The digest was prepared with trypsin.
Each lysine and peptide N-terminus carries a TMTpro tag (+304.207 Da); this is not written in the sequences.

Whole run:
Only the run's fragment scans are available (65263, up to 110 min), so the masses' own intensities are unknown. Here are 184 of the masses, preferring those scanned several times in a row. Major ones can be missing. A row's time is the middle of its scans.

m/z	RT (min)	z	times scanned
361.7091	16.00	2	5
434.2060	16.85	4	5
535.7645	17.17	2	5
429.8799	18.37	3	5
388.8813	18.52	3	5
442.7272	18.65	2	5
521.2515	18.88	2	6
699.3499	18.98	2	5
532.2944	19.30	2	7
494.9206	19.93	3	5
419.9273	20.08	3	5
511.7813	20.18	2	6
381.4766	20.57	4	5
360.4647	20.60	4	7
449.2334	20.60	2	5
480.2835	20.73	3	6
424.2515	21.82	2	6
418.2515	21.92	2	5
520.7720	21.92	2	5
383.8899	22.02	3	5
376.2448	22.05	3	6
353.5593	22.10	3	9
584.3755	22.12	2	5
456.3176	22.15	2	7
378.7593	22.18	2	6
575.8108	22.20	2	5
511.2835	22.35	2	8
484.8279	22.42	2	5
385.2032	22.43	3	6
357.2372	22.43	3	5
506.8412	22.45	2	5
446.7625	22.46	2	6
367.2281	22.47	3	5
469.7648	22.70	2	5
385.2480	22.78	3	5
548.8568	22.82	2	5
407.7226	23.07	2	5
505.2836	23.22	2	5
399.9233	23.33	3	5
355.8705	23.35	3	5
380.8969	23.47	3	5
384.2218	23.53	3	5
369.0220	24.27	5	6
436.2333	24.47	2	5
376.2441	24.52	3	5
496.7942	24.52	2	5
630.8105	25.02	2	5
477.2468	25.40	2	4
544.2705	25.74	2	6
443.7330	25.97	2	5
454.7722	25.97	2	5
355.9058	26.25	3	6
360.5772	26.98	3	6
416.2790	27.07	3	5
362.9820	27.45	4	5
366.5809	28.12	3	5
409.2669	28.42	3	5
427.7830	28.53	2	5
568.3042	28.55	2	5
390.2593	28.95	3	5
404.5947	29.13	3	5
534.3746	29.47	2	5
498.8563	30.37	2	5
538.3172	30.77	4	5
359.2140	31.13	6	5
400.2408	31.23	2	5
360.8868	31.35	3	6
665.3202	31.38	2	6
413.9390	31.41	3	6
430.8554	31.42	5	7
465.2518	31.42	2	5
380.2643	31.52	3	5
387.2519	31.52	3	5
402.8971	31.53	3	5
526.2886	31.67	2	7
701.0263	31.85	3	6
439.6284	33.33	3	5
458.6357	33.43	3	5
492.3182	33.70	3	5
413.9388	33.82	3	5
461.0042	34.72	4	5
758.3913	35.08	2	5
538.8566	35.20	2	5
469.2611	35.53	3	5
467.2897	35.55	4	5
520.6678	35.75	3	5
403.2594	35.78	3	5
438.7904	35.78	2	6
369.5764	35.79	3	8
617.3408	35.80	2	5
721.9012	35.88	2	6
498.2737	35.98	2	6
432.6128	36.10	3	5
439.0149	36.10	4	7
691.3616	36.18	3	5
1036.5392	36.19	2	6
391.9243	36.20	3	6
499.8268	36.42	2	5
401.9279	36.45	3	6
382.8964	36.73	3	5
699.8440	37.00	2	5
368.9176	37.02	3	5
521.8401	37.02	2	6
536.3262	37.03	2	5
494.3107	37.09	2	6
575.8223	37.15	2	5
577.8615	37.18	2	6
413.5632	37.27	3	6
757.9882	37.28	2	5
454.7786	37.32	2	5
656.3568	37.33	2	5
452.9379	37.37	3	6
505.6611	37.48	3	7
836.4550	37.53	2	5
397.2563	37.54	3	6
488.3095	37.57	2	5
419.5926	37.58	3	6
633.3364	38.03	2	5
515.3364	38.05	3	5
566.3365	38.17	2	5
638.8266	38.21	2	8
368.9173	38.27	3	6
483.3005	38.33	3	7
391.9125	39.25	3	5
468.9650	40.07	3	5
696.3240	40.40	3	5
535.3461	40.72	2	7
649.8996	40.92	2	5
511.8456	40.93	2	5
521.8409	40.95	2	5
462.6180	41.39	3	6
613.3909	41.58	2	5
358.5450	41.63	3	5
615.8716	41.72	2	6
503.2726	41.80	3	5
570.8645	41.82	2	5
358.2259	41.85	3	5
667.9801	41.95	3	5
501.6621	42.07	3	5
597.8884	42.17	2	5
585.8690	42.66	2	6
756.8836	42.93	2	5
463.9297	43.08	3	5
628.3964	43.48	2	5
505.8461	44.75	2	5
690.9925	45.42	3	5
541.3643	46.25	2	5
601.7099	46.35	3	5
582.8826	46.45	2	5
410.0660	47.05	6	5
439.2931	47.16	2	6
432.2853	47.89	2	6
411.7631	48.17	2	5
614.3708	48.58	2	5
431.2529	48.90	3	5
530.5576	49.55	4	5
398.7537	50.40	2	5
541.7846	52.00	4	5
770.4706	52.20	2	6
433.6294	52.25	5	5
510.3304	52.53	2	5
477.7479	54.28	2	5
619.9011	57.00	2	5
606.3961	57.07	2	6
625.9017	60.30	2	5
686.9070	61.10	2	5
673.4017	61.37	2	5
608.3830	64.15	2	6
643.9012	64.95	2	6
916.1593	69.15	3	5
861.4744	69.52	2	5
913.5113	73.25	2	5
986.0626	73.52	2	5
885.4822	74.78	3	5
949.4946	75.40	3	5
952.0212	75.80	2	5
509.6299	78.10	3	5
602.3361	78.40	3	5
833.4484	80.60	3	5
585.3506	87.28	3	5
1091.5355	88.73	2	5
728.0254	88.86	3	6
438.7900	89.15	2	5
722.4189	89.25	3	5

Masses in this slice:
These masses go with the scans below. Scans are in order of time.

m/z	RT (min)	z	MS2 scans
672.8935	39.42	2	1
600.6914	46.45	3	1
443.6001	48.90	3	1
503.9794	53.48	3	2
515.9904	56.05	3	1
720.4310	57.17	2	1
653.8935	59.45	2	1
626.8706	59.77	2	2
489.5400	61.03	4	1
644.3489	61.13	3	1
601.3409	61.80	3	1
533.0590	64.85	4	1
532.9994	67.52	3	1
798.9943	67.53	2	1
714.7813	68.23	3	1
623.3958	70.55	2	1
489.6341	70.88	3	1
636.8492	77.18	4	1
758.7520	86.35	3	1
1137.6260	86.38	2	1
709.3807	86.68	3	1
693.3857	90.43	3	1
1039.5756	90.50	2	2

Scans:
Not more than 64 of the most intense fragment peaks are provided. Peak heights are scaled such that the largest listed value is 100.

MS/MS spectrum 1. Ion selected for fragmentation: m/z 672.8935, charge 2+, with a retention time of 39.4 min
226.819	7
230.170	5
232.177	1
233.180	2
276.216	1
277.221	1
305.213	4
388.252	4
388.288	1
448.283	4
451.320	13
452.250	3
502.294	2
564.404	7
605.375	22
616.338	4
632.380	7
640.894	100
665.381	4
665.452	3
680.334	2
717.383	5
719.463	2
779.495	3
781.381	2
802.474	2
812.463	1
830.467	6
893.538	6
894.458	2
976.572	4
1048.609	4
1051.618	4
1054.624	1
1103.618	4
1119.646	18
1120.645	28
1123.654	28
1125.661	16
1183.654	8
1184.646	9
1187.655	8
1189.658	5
Candidate peptides: {"M(+15.99)GNGTIK": "90%"}
Matched peaks: 305.213 is intact tag, 451.320 is y1, 452.250 is b1, 564.404 is y2, 616.338 is b4-CH4SO, 640.894 is precursor-CH4SO 2+, 665.452 is y3, 680.334 is b4, 717.383 is b5-CH4SO, 781.381 is b5, 830.467 is b6-CH4SO, 893.538 is y6

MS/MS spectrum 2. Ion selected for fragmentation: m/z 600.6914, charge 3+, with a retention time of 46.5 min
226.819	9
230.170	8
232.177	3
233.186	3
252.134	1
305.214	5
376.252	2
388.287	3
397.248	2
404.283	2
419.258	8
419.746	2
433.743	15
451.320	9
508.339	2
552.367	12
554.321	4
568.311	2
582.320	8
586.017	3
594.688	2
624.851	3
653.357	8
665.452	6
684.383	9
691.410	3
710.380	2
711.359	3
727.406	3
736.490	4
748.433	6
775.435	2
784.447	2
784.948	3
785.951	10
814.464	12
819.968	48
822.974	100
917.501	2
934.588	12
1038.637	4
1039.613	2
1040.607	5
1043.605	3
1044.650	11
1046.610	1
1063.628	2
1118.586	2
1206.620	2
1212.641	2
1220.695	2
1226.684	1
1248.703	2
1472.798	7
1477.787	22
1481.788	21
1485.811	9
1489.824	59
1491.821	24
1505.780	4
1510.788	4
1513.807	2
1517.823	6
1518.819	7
Candidate peptides: {"NYAGRPTALTK": "99%"}
Matched peaks: 305.214 is intact tag, 419.258 is b1, 433.743 is b5 2+, 451.320 is y1, 552.367 is y2, 554.321 is a2, 568.311 is b8 2+, 582.320 is b2, 594.688 is precursor-H2O 3+, 624.851 is b9 2+, 653.357 is b3, 665.452 is y3, 691.410 is y10 2+, 710.380 is b4, 736.490 is y4, 934.588 is y6, 1118.586 is b8-NH3, 1248.703 is b9

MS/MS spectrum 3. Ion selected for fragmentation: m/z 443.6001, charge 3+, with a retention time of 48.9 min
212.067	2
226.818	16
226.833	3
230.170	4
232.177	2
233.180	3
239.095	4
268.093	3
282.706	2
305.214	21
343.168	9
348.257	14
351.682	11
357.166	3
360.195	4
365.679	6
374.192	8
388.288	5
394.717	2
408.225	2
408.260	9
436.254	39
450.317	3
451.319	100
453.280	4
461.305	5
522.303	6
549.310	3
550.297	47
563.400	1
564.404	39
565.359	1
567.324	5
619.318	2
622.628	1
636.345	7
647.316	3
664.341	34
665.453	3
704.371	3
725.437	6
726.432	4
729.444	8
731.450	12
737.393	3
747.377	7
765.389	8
Relative to scan 1, the neutral mass is about 15.99 Da lighter. The peaks in common include that scan's y1, y2 and y3. Shifted by that mass: scan 1's b1 to 436.254, b4 to 664.341, b5 to 765.389.
Candidate peptides: {"MGNGTIK": "85%", "other": "15%"}
Matched peaks: 282.706 is y2 2+, 305.214 is intact tag, 408.260 is a1, 436.254 is b1, 451.319 is y1, 564.404 is y2, 636.345 is a4, 647.316 is b4-NH3, 664.341 is b4, 665.453 is y3, 737.393 is a5, 747.377 is b5-H2O, 765.389 is b5

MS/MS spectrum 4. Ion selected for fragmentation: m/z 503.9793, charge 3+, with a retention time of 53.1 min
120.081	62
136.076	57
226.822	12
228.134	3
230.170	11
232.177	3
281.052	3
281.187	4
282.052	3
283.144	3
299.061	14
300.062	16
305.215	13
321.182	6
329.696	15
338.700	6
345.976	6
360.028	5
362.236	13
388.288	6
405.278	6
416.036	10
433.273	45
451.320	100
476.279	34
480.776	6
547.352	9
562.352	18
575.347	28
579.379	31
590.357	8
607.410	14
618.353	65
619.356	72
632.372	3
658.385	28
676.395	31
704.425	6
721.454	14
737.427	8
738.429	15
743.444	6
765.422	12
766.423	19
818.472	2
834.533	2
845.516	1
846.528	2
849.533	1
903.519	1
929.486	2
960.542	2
Candidate peptides: {"GNVTINGVK": "99%"}
Matched peaks: 305.215 is intact tag, 362.236 is b1, 451.320 is y1, 476.279 is b2, 547.352 is a3, 575.347 is b3, 607.410 is y3, 658.385 is b4-H2O, 676.395 is b4, 704.425 is y4-NH3, 721.454 is y4, 834.533 is y5, 903.519 is b6, 960.542 is b7

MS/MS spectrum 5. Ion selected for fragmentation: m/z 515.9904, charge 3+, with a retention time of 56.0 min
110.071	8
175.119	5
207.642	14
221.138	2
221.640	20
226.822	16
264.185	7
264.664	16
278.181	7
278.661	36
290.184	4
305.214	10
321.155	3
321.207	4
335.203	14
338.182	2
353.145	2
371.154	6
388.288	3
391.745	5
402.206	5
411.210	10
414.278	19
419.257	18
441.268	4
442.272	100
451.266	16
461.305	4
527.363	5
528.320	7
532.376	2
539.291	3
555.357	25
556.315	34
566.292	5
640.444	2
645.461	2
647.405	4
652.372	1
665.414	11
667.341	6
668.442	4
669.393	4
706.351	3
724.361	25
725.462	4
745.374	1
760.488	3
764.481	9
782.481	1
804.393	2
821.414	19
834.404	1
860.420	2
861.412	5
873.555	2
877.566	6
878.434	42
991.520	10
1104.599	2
Candidate peptides: {"NHLIVKDV": "98%"}
Matched peaks: 110.071 is imm H, 278.661 is b2 2+, 305.214 is intact tag, 335.203 is b3 2+, 391.745 is b4 2+, 419.257 is b1, 528.320 is a2, 539.291 is b2-NH3, 555.357 is y7-H2O 2+, 556.315 is b2, 645.461 is internal-IVK, 647.405 is y3-H2O, 652.372 is b3-NH3, 665.414 is y3, 669.393 is b3, 760.488 is internal-IVKD, 764.481 is y4, 782.481 is b4, 877.566 is y5
Probably mixed in: HLLGPGTDIYR (3+), giving 175.119 is y1, 338.182 is y2, 451.266 is y3, 566.292 is y4, 667.341 is y5, 668.442 is b3, 724.361 is y6, 725.462 is b4, 821.414 is y7, 878.434 is y8, 991.520 is y9, 1104.599 is y10

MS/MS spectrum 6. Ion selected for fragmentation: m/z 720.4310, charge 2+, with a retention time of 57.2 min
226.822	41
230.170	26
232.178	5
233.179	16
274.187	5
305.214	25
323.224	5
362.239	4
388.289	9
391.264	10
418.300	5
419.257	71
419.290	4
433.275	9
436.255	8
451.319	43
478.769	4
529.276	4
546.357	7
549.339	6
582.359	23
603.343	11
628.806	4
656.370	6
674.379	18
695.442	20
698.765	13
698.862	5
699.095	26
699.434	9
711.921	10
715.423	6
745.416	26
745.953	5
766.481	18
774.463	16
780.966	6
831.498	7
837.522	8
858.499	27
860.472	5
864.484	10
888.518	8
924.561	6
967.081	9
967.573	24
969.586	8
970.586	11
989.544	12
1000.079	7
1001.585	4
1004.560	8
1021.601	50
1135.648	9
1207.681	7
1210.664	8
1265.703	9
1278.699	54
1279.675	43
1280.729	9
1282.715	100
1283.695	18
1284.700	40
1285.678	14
Candidate peptides: {"NPSAALMK": "99%"}
Matched peaks: 305.214 is intact tag, 391.264 is a1, 419.257 is b1, 451.319 is y1, 582.359 is y2, 603.343 is b3, 656.370 is b4-H2O, 674.379 is b4, 695.442 is y3, 711.921 is precursor-NH3 2+, 745.416 is b5, 766.481 is y4, 837.522 is y5, 858.499 is b6, 989.544 is b7, 1021.601 is y7

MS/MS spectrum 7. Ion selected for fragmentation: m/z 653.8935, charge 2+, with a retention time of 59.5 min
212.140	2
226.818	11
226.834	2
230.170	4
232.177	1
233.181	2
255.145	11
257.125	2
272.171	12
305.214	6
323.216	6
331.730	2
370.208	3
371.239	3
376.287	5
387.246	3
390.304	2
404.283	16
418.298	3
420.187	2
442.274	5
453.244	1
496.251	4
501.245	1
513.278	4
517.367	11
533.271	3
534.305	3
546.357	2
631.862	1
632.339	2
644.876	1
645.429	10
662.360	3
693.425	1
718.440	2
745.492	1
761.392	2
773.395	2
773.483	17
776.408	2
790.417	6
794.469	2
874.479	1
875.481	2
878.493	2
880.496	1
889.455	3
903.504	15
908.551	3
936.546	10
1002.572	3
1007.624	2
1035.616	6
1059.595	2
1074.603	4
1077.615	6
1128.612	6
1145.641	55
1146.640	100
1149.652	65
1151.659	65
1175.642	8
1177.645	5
Candidate peptides: {"VIQQYVPR": "99%"}
Matched peaks: 255.145 is y2-NH3, 272.171 is y2, 305.214 is intact tag, 370.208 is internal-IQQ, 371.239 is y3, 376.287 is a1, 404.283 is b1, 420.187 is internal-QQY, 517.367 is b2, 533.271 is internal-IQQY, 534.305 is y4, 645.429 is b3, 662.360 is y5, 745.492 is a4, 773.395 is y6-NH3, 773.483 is b4, 790.417 is y6, 903.504 is y7, 908.551 is a5, 936.546 is b5, 1007.624 is a6, 1035.616 is b6

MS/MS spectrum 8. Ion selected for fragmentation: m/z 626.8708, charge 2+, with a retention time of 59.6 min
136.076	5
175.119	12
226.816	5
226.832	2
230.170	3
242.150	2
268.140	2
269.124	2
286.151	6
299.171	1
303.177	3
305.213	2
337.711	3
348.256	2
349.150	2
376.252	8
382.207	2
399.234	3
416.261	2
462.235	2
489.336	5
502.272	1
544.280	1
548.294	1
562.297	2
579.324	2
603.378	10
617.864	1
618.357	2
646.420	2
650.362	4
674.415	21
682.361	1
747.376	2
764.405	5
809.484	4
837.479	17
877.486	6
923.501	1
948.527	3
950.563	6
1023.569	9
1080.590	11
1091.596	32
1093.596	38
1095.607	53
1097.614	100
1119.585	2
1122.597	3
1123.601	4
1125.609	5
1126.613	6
Candidate peptides: {"ALNAYLQR": "99%"}
Matched peaks: 136.076 is imm Y, 175.119 is y1, 286.151 is y2-NH3, 299.171 is internal-LNA, 303.177 is y2, 305.213 is intact tag, 348.256 is a1, 349.150 is internal-NAY, 376.252 is b1, 399.234 is y3-NH3, 416.261 is y3, 462.235 is internal-LNAY, 489.336 is b2, 562.297 is y4-NH3, 579.324 is y4, 603.378 is b3, 617.864 is precursor-H2O 2+, 618.357 is precursor-NH3 2+, 646.420 is a4, 650.362 is y5, 674.415 is b4, 747.376 is y6-NH3, 764.405 is y6, 809.484 is a5, 837.479 is b5, 877.486 is y7, 950.563 is b6

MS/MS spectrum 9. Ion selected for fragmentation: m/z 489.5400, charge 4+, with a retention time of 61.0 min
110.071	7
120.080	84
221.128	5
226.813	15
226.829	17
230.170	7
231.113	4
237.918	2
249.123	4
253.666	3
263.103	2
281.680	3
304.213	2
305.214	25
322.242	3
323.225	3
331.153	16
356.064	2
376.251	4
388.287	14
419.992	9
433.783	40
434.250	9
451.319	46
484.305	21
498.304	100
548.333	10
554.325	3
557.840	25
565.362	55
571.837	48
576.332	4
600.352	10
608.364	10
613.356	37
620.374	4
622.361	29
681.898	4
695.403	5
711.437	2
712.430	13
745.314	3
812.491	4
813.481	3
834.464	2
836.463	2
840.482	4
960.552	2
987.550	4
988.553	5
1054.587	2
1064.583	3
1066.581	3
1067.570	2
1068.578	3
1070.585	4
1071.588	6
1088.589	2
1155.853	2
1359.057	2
Candidate peptides: {"EKEFTFNK": "99%"}
Matched peaks: 120.080 is imm F, 221.128 is internal-FT-CO, 231.113 is internal-FT-H2O, 249.123 is internal-FT, 305.214 is intact tag, 433.783 is b2 2+, 451.319 is y1, 498.304 is b3 2+, 548.333 is y2-NH3, 565.362 is y2, 571.837 is b4 2+, 613.356 is b5-H2O 2+, 622.361 is b5 2+, 695.403 is y3-NH3, 712.430 is y3, 813.481 is y4, 960.552 is y5

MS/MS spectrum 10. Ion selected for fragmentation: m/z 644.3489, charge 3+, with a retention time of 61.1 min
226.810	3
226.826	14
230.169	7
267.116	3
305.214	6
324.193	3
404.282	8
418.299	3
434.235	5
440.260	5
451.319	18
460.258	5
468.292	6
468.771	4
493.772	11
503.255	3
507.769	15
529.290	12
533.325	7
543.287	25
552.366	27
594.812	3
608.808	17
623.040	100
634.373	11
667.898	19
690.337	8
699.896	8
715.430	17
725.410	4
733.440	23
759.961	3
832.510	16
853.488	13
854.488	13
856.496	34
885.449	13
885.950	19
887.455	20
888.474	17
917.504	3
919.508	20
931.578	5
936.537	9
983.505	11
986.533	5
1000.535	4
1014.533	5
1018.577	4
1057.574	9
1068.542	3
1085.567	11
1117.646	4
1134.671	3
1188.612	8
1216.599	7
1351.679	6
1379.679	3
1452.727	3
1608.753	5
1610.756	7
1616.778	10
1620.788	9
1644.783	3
Candidate peptides: {"RGEYGFAMYTK": "99%"}
Matched peaks: 305.214 is intact tag, 324.193 is b3 2+, 434.235 is b5 2+, 451.319 is y1, 507.769 is b6 2+, 543.287 is b7 2+, 552.366 is y2, 608.808 is b8 2+, 690.337 is b9 2+, 715.430 is y3, 917.504 is y5, 986.533 is a6, 1014.533 is b6, 1057.574 is a7, 1068.542 is b7-NH3, 1085.567 is b7, 1188.612 is a8, 1216.599 is b8, 1351.679 is a9, 1379.679 is b9

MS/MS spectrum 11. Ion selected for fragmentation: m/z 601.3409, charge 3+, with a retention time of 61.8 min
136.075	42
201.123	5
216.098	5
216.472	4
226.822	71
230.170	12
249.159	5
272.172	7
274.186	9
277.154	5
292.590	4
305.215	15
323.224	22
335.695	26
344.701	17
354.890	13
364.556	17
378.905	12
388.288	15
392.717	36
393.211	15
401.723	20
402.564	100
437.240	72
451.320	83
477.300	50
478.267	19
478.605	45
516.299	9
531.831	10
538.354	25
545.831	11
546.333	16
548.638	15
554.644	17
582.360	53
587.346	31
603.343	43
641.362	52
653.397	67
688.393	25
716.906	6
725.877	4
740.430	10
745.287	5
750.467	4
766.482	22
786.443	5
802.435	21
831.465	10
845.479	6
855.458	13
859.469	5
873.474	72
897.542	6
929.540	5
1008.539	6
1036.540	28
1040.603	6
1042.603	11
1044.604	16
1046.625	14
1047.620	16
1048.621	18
Candidate peptides: {"PANTNAYIAMK": "99%"}
Matched peaks: 136.075 is imm Y, 305.215 is intact tag, 451.320 is y1, 582.360 is y2, 587.346 is b3, 653.397 is y3, 688.393 is b4, 766.482 is y4, 802.435 is b5, 845.479 is a6, 855.458 is b6-H2O, 873.474 is b6, 929.540 is y5, 1008.539 is a7, 1036.540 is b7

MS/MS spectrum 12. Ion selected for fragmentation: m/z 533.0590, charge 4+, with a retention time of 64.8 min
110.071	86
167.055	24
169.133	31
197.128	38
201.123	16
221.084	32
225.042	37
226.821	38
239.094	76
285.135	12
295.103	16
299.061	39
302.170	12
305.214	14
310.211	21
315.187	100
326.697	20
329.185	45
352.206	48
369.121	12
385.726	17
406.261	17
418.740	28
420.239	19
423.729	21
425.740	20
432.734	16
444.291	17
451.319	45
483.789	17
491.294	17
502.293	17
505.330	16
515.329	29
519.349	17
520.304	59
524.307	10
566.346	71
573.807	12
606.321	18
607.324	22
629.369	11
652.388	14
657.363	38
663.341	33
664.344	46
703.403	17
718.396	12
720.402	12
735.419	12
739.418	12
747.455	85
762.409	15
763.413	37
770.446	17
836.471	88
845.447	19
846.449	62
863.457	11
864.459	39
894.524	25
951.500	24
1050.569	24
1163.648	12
Candidate peptides: {"NTHLPVIVDPSHAVGIR": "95%"}
Matched peaks: 110.071 is imm H, 305.214 is intact tag, 310.211 is internal-LPV, 326.697 is y6 2+, 329.185 is b3 2+, 385.726 is b4 2+, 418.740 is y8 2+, 425.740 is b5-NH3 2+, 444.291 is y4, 483.789 is b6 2+, 502.293 is b2-H2O, 515.329 is y5, 520.304 is b2, 524.307 is internal-PVIVD, 629.369 is a3, 652.388 is y6, 657.363 is b3, 739.418 is y7, 770.446 is b4, 836.471 is y8, 951.500 is y9, 1050.569 is y10, 1163.648 is y11

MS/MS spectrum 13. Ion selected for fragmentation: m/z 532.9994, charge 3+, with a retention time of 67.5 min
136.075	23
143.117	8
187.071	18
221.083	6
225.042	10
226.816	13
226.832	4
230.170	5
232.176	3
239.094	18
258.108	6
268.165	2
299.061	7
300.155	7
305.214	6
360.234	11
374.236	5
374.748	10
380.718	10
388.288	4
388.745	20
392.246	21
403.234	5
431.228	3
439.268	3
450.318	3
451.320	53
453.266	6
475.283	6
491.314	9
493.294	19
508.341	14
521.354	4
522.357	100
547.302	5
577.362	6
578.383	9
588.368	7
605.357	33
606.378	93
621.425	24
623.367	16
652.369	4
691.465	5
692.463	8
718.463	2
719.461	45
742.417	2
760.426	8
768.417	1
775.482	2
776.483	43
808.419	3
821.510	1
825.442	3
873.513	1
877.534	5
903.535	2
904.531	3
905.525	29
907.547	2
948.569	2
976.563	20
Candidate peptides: {"STLLGEAVAK": "99%"}
Matched peaks: 187.071 is internal-GE, 258.108 is internal-GEA, 300.155 is internal-LGE, 305.214 is intact tag, 392.246 is b1, 451.320 is y1, 475.283 is b2-H2O, 493.294 is b2, 522.357 is y2, 578.383 is a3, 588.368 is b3-H2O, 606.378 is b3, 621.425 is y3, 691.465 is a4, 692.463 is y4, 719.461 is b4, 776.483 is b5, 821.510 is y5, 877.534 is a6, 905.525 is b6, 948.569 is a7, 976.563 is b7

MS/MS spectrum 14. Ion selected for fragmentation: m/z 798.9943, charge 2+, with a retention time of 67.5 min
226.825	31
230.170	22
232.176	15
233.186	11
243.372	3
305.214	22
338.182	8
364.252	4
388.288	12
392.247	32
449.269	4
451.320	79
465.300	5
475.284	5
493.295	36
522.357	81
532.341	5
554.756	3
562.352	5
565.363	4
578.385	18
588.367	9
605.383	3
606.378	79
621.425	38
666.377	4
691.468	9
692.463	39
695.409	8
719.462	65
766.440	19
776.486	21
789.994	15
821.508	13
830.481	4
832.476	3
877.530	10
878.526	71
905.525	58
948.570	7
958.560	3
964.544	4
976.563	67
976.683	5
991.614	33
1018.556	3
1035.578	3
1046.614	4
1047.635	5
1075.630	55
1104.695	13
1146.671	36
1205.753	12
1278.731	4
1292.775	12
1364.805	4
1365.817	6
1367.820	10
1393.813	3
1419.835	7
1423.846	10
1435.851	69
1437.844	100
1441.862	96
Same neutral mass as scan 13, in a different charge state and at about the same time. Shared peaks include that scan's b5, b6, b7, y1, y2, y3, y4 and y5.
Candidate peptides: {"STLLGEAVAK": "99%"}
Matched peaks: 305.214 is intact tag, 364.252 is a1, 392.247 is b1, 451.320 is y1, 465.300 is a2, 475.284 is b2-H2O, 493.295 is b2, 522.357 is y2, 578.385 is a3, 588.367 is b3-H2O, 606.378 is b3, 621.425 is y3, 691.468 is a4, 692.463 is y4, 719.462 is b4, 776.486 is b5, 789.994 is precursor-H2O 2+, 821.508 is y5, 877.530 is a6, 878.526 is y6, 905.525 is b6, 948.570 is a7, 958.560 is b7-H2O, 976.563 is b7, 991.614 is y7, 1047.635 is a8, 1075.630 is b8, 1104.695 is y8, 1146.671 is b9, 1205.753 is y9
Probably mixed in: LNYAPTAYQSSLTDNK (3+), giving 532.341 is b2, 565.363 is y2, 695.409 is b3, 766.440 is b4, 964.544 is b6, 1035.578 is b7

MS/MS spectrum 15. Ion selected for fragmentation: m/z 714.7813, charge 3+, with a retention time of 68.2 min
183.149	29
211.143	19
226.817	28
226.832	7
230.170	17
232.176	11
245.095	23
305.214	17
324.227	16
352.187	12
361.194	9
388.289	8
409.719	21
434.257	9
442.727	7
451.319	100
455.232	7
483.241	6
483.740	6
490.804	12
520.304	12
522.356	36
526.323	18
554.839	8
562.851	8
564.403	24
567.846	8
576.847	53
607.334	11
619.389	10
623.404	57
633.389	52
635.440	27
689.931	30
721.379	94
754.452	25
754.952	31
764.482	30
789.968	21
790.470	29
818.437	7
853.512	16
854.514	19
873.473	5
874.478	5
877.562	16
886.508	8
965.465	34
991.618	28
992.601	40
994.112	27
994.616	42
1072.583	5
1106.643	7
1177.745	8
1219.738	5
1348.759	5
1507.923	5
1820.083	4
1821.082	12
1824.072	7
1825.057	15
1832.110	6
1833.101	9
Candidate peptides: {"EKNATLIEAIK": "99%"}
Matched peaks: 305.214 is intact tag, 434.257 is b1, 451.319 is y1, 490.804 is b3 2+, 526.323 is b4 2+, 564.403 is y2, 567.846 is b5-H2O 2+, 576.847 is b5 2+, 633.389 is b6 2+, 635.440 is y3, 689.931 is b7 2+, 754.452 is b8 2+, 754.952 is b8 2+ 13C, 764.482 is y4, 789.968 is b9 2+, 790.470 is b9 2+ 13C, 877.562 is y5
Probably mixed in: SQSNPM(+15.99)PIIMVTAK (3+), giving 520.304 is b2, 522.356 is y2, 607.334 is b3, 623.404 is y3, 721.379 is b4, 818.437 is b5, 853.512 is y5, 965.465 is b6

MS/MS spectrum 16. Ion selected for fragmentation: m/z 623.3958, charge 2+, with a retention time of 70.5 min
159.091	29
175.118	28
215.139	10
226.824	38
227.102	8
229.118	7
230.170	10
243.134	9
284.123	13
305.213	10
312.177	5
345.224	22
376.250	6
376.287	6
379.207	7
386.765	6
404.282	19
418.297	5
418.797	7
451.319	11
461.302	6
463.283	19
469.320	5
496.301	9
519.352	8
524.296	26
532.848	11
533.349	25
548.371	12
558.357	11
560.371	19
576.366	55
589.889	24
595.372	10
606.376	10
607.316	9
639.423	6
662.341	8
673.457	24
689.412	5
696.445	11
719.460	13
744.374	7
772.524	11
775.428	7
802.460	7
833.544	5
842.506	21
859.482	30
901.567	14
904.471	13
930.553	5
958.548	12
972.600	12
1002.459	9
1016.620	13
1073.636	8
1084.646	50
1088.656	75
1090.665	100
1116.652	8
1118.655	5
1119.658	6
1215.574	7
Candidate peptides: {"VGVIVEAVR": "99%"}
Matched peaks: 175.118 is y1, 305.213 is intact tag, 345.224 is y3, 376.287 is a1, 404.282 is b1, 461.302 is b2, 560.371 is b3, 673.457 is b4, 772.524 is b5, 842.506 is y8, 901.567 is b6, 972.600 is b7
Probably mixed in: KVTQLVNVEEHVEGFR (4+), giving 379.207 is y3, 607.316 is y5, 744.374 is y6, 1002.459 is y8, 1215.574 is y10

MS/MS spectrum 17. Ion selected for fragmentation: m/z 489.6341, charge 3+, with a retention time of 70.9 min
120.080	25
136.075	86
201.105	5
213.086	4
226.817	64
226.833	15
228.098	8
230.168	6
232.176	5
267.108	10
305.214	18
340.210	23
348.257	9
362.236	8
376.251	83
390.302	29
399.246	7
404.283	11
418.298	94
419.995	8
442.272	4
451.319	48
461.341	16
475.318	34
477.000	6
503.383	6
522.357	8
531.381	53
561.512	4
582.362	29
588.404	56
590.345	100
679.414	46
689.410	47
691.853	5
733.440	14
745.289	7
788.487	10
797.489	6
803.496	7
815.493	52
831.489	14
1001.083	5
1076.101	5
Candidate peptides: {"GLDVVPMK": "99%"}
Matched peaks: 305.214 is intact tag, 340.210 is y3 2+, 362.236 is b1, 451.319 is y1, 475.318 is b2, 582.362 is y2, 590.345 is b3, 679.414 is y3, 689.410 is b4, 788.487 is b5

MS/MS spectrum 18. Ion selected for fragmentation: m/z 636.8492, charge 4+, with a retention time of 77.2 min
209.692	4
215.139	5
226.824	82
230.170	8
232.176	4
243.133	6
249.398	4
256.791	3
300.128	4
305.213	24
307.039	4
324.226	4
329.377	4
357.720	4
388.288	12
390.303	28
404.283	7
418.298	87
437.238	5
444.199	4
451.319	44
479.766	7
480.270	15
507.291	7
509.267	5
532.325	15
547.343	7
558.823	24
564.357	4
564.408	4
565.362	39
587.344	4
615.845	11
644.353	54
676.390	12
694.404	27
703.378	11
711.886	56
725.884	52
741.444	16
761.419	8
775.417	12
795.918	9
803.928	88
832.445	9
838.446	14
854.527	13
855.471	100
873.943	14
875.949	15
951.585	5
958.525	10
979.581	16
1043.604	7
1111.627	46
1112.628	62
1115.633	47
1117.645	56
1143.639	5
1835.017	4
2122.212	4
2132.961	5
Candidate peptides: {"LEVYGIHNGYVGMIENK": "99%"}
Matched peaks: 305.213 is intact tag, 390.303 is a1, 418.298 is b1, 451.319 is y1, 547.343 is b2, 558.823 is b7 2+, 565.362 is y2, 615.845 is b8 2+, 644.353 is b9 2+, 676.390 is y3-H2O, 694.404 is y3, 725.884 is b10 2+, 775.417 is b11 2+, 803.928 is b12 2+, 951.585 is a6, 979.581 is b6

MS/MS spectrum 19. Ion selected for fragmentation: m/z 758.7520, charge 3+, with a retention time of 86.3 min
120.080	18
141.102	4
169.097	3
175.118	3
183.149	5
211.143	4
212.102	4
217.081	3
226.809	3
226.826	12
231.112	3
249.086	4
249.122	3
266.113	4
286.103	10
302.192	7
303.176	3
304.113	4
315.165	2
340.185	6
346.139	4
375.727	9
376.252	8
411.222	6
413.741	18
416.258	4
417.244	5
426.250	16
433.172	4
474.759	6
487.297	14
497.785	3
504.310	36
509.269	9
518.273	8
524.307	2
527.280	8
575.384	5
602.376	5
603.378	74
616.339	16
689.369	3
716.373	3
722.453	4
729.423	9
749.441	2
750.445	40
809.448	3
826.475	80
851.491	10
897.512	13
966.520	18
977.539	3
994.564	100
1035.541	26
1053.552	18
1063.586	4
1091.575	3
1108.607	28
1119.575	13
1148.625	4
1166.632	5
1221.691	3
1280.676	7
Candidate peptides: {"AQVFTDSLNPAPLEALAGR": "99%"}
Matched peaks: 120.080 is imm F, 141.102 is internal-PA-CO, 169.097 is internal-PA, 175.118 is y1, 183.149 is internal-PL-CO, 211.143 is internal-PL, 212.102 is internal-NP, 217.081 is internal-TD, 231.112 is internal-FT-H2O, 249.122 is internal-FT, 286.103 is internal-TDS-H2O, 303.176 is y3, 304.113 is internal-TDS, 315.165 is internal-SLN, 340.185 is internal-PLE, 376.252 is b1, 411.222 is internal-APLE, 413.741 is y8 2+, 416.258 is y4, 487.297 is y5, 497.785 is y10 2+, 504.310 is b2, 524.307 is internal-PLEAL, 575.384 is a3, 603.378 is b3, 616.339 is y6, 722.453 is a4, 729.423 is y7, 750.445 is b4, 809.448 is y8-NH3, 826.475 is y8, 851.491 is b5, 897.512 is y9, 966.520 is b6, 977.539 is y10-NH3, 994.564 is y10, 1035.541 is b7-H2O, 1053.552 is b7, 1091.575 is y11-NH3, 1108.607 is y11, 1148.625 is b8-H2O, 1166.632 is b8, 1221.691 is y12, 1280.676 is b9

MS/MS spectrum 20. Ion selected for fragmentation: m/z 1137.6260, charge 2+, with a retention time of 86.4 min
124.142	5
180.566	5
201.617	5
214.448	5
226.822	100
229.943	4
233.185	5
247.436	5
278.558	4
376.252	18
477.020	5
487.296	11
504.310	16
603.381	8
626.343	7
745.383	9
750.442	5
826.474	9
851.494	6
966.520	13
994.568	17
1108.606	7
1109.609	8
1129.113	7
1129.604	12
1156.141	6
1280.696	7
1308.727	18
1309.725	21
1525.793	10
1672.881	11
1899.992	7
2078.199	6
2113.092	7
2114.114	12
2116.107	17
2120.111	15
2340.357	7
Same neutral mass as scan 19, in a different charge state and at about the same time. The peaks in common include scan 19's b4, b5, b6, b9, y5, y8, y10 and y11.
Candidate peptides: {"AQVFTDSLNPAPLEALAGR": "99%"}
Matched peaks: 376.252 is b1, 487.296 is y5, 504.310 is b2, 603.381 is b3, 750.442 is b4, 826.474 is y8, 851.494 is b5, 966.520 is b6, 994.568 is y10, 1108.606 is y11, 1109.609 is y11 13C, 1129.113 is precursor-NH3 2+, 1129.604 is precursor-NH3 2+ 13C, 1280.696 is b9, 1308.727 is y13, 1309.725 is y13 13C

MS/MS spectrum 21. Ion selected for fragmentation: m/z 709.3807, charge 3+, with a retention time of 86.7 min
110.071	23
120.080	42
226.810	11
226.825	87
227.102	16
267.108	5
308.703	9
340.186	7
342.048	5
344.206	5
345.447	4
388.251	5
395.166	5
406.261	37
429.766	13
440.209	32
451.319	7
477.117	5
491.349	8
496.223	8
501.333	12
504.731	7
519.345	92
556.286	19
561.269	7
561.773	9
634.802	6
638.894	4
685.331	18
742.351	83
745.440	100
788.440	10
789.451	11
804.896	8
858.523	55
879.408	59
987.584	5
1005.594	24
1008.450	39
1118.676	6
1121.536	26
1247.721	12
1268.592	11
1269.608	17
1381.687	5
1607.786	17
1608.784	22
Candidate peptides: {"TIPELFLEHGEAYFR": "99%"}
Matched peaks: 110.071 is imm H, 120.080 is imm F, 227.102 is internal-PE, 267.108 is internal-EH, 340.186 is internal-IPE, 395.166 is internal-HGEA, 406.261 is b1, 440.209 is y7 2+, 491.349 is a2, 501.333 is b2-H2O, 504.731 is y8 2+, 519.345 is b2, 556.286 is y4, 561.269 is y9 2+, 561.773 is y9 2+ 13C, 634.802 is y10 2+, 685.331 is y5, 742.351 is y6, 745.440 is b4, 858.523 is b5, 879.408 is y7, 987.584 is b6-H2O, 1005.594 is b6, 1008.450 is y8, 1118.676 is b7, 1121.536 is y9, 1247.721 is b8, 1268.592 is y10, 1381.687 is y11, 1607.786 is y13, 1608.784 is y13 13C

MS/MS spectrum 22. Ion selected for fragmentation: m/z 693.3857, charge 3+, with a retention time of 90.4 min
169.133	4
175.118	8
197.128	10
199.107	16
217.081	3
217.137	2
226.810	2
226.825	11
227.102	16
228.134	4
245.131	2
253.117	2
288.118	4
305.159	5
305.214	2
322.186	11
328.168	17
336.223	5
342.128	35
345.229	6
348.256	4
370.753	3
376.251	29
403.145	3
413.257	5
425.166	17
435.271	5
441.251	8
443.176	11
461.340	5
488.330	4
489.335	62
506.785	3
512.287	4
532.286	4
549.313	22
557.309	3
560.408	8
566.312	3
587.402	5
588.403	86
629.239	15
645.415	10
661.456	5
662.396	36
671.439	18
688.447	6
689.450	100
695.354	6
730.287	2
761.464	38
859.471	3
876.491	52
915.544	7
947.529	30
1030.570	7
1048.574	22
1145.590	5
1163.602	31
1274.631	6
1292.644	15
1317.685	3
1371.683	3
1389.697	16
Candidate peptides: {"ALVTPEDTADVLNIFR": "99%"}
Matched peaks: 175.118 is y1, 199.107 is internal-TP, 217.081 is internal-DT, 227.102 is internal-PE, 228.134 is internal-LN, 288.118 is internal-DTA, 305.159 is y2-NH3, 305.214 is intact tag, 322.186 is y2, 342.128 is internal-PED, 348.256 is a1, 376.251 is b1, 403.145 is internal-DTAD, 435.271 is y3, 443.176 is internal-TPED, 461.340 is a2, 489.335 is b2, 532.286 is y4-NH3, 549.313 is y4, 560.408 is a3, 588.403 is b3, 629.239 is internal-PEDTAD, 661.456 is a4, 662.396 is y5, 671.439 is b4-H2O, 689.450 is b4, 695.354 is y12 2+, 761.464 is y6, 859.471 is y7-NH3, 876.491 is y7, 915.544 is b6, 947.529 is y8, 1030.570 is b7, 1048.574 is y9, 1145.590 is y10-H2O, 1163.602 is y10, 1274.631 is y11-H2O, 1292.644 is y11, 1317.685 is b10, 1371.683 is y12-H2O, 1389.697 is y12

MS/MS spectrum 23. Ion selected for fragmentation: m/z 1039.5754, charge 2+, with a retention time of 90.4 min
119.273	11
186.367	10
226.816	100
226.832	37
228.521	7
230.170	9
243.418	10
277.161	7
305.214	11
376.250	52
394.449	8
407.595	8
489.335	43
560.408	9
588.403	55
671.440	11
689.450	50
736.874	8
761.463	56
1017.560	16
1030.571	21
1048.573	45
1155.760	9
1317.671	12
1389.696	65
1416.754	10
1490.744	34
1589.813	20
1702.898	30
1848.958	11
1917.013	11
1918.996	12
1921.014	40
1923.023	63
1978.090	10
Same neutral mass as scan 22, in a different charge state and at about the same time. Recurring here: scan 22's b2, b3, b4, b7, b10, y6, y9 and y12.
Candidate peptides: {"ALVTPEDTADVLNIFR": "90%"}
Matched peaks: 305.214 is intact tag, 376.250 is b1, 489.335 is b2, 560.408 is a3, 588.403 is b3, 671.440 is b4-H2O, 689.450 is b4, 736.874 is y13-H2O 2+, 761.463 is y6, 1030.571 is b7, 1048.573 is y9, 1317.671 is b10, 1389.696 is y12, 1416.754 is b11, 1490.744 is y13, 1589.813 is y14, 1702.898 is y15

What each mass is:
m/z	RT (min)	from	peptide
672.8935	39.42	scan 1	M(+15.99)GNGTIK
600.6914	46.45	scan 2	NYAGRPTALTK
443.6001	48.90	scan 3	MGNGTIK
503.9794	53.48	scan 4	GNVTINGVK
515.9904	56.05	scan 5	NHLIVKDV
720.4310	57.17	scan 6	NPSAALMK
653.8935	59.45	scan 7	VIQQYVPR
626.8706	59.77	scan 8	ALNAYLQR
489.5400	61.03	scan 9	EKEFTFNK
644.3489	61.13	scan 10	RGEYGFAMYTK
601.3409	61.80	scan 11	PANTNAYIAMK
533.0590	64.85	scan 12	NTHLPVIVDPSHAVGIR
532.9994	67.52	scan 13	STLLGEAVAK
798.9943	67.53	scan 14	STLLGEAVAK
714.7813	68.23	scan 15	EKNATLIEAIK
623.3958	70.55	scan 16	VGVIVEAVR
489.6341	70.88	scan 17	GLDVVPMK
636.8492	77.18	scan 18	LEVYGIHNGYVGMIENK
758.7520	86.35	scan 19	AQVFTDSLNPAPLEALAGR
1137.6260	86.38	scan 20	AQVFTDSLNPAPLEALAGR
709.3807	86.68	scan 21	TIPELFLEHGEAYFR
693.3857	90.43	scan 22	ALVTPEDTADVLNIFR
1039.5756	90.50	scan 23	ALVTPEDTADVLNIFR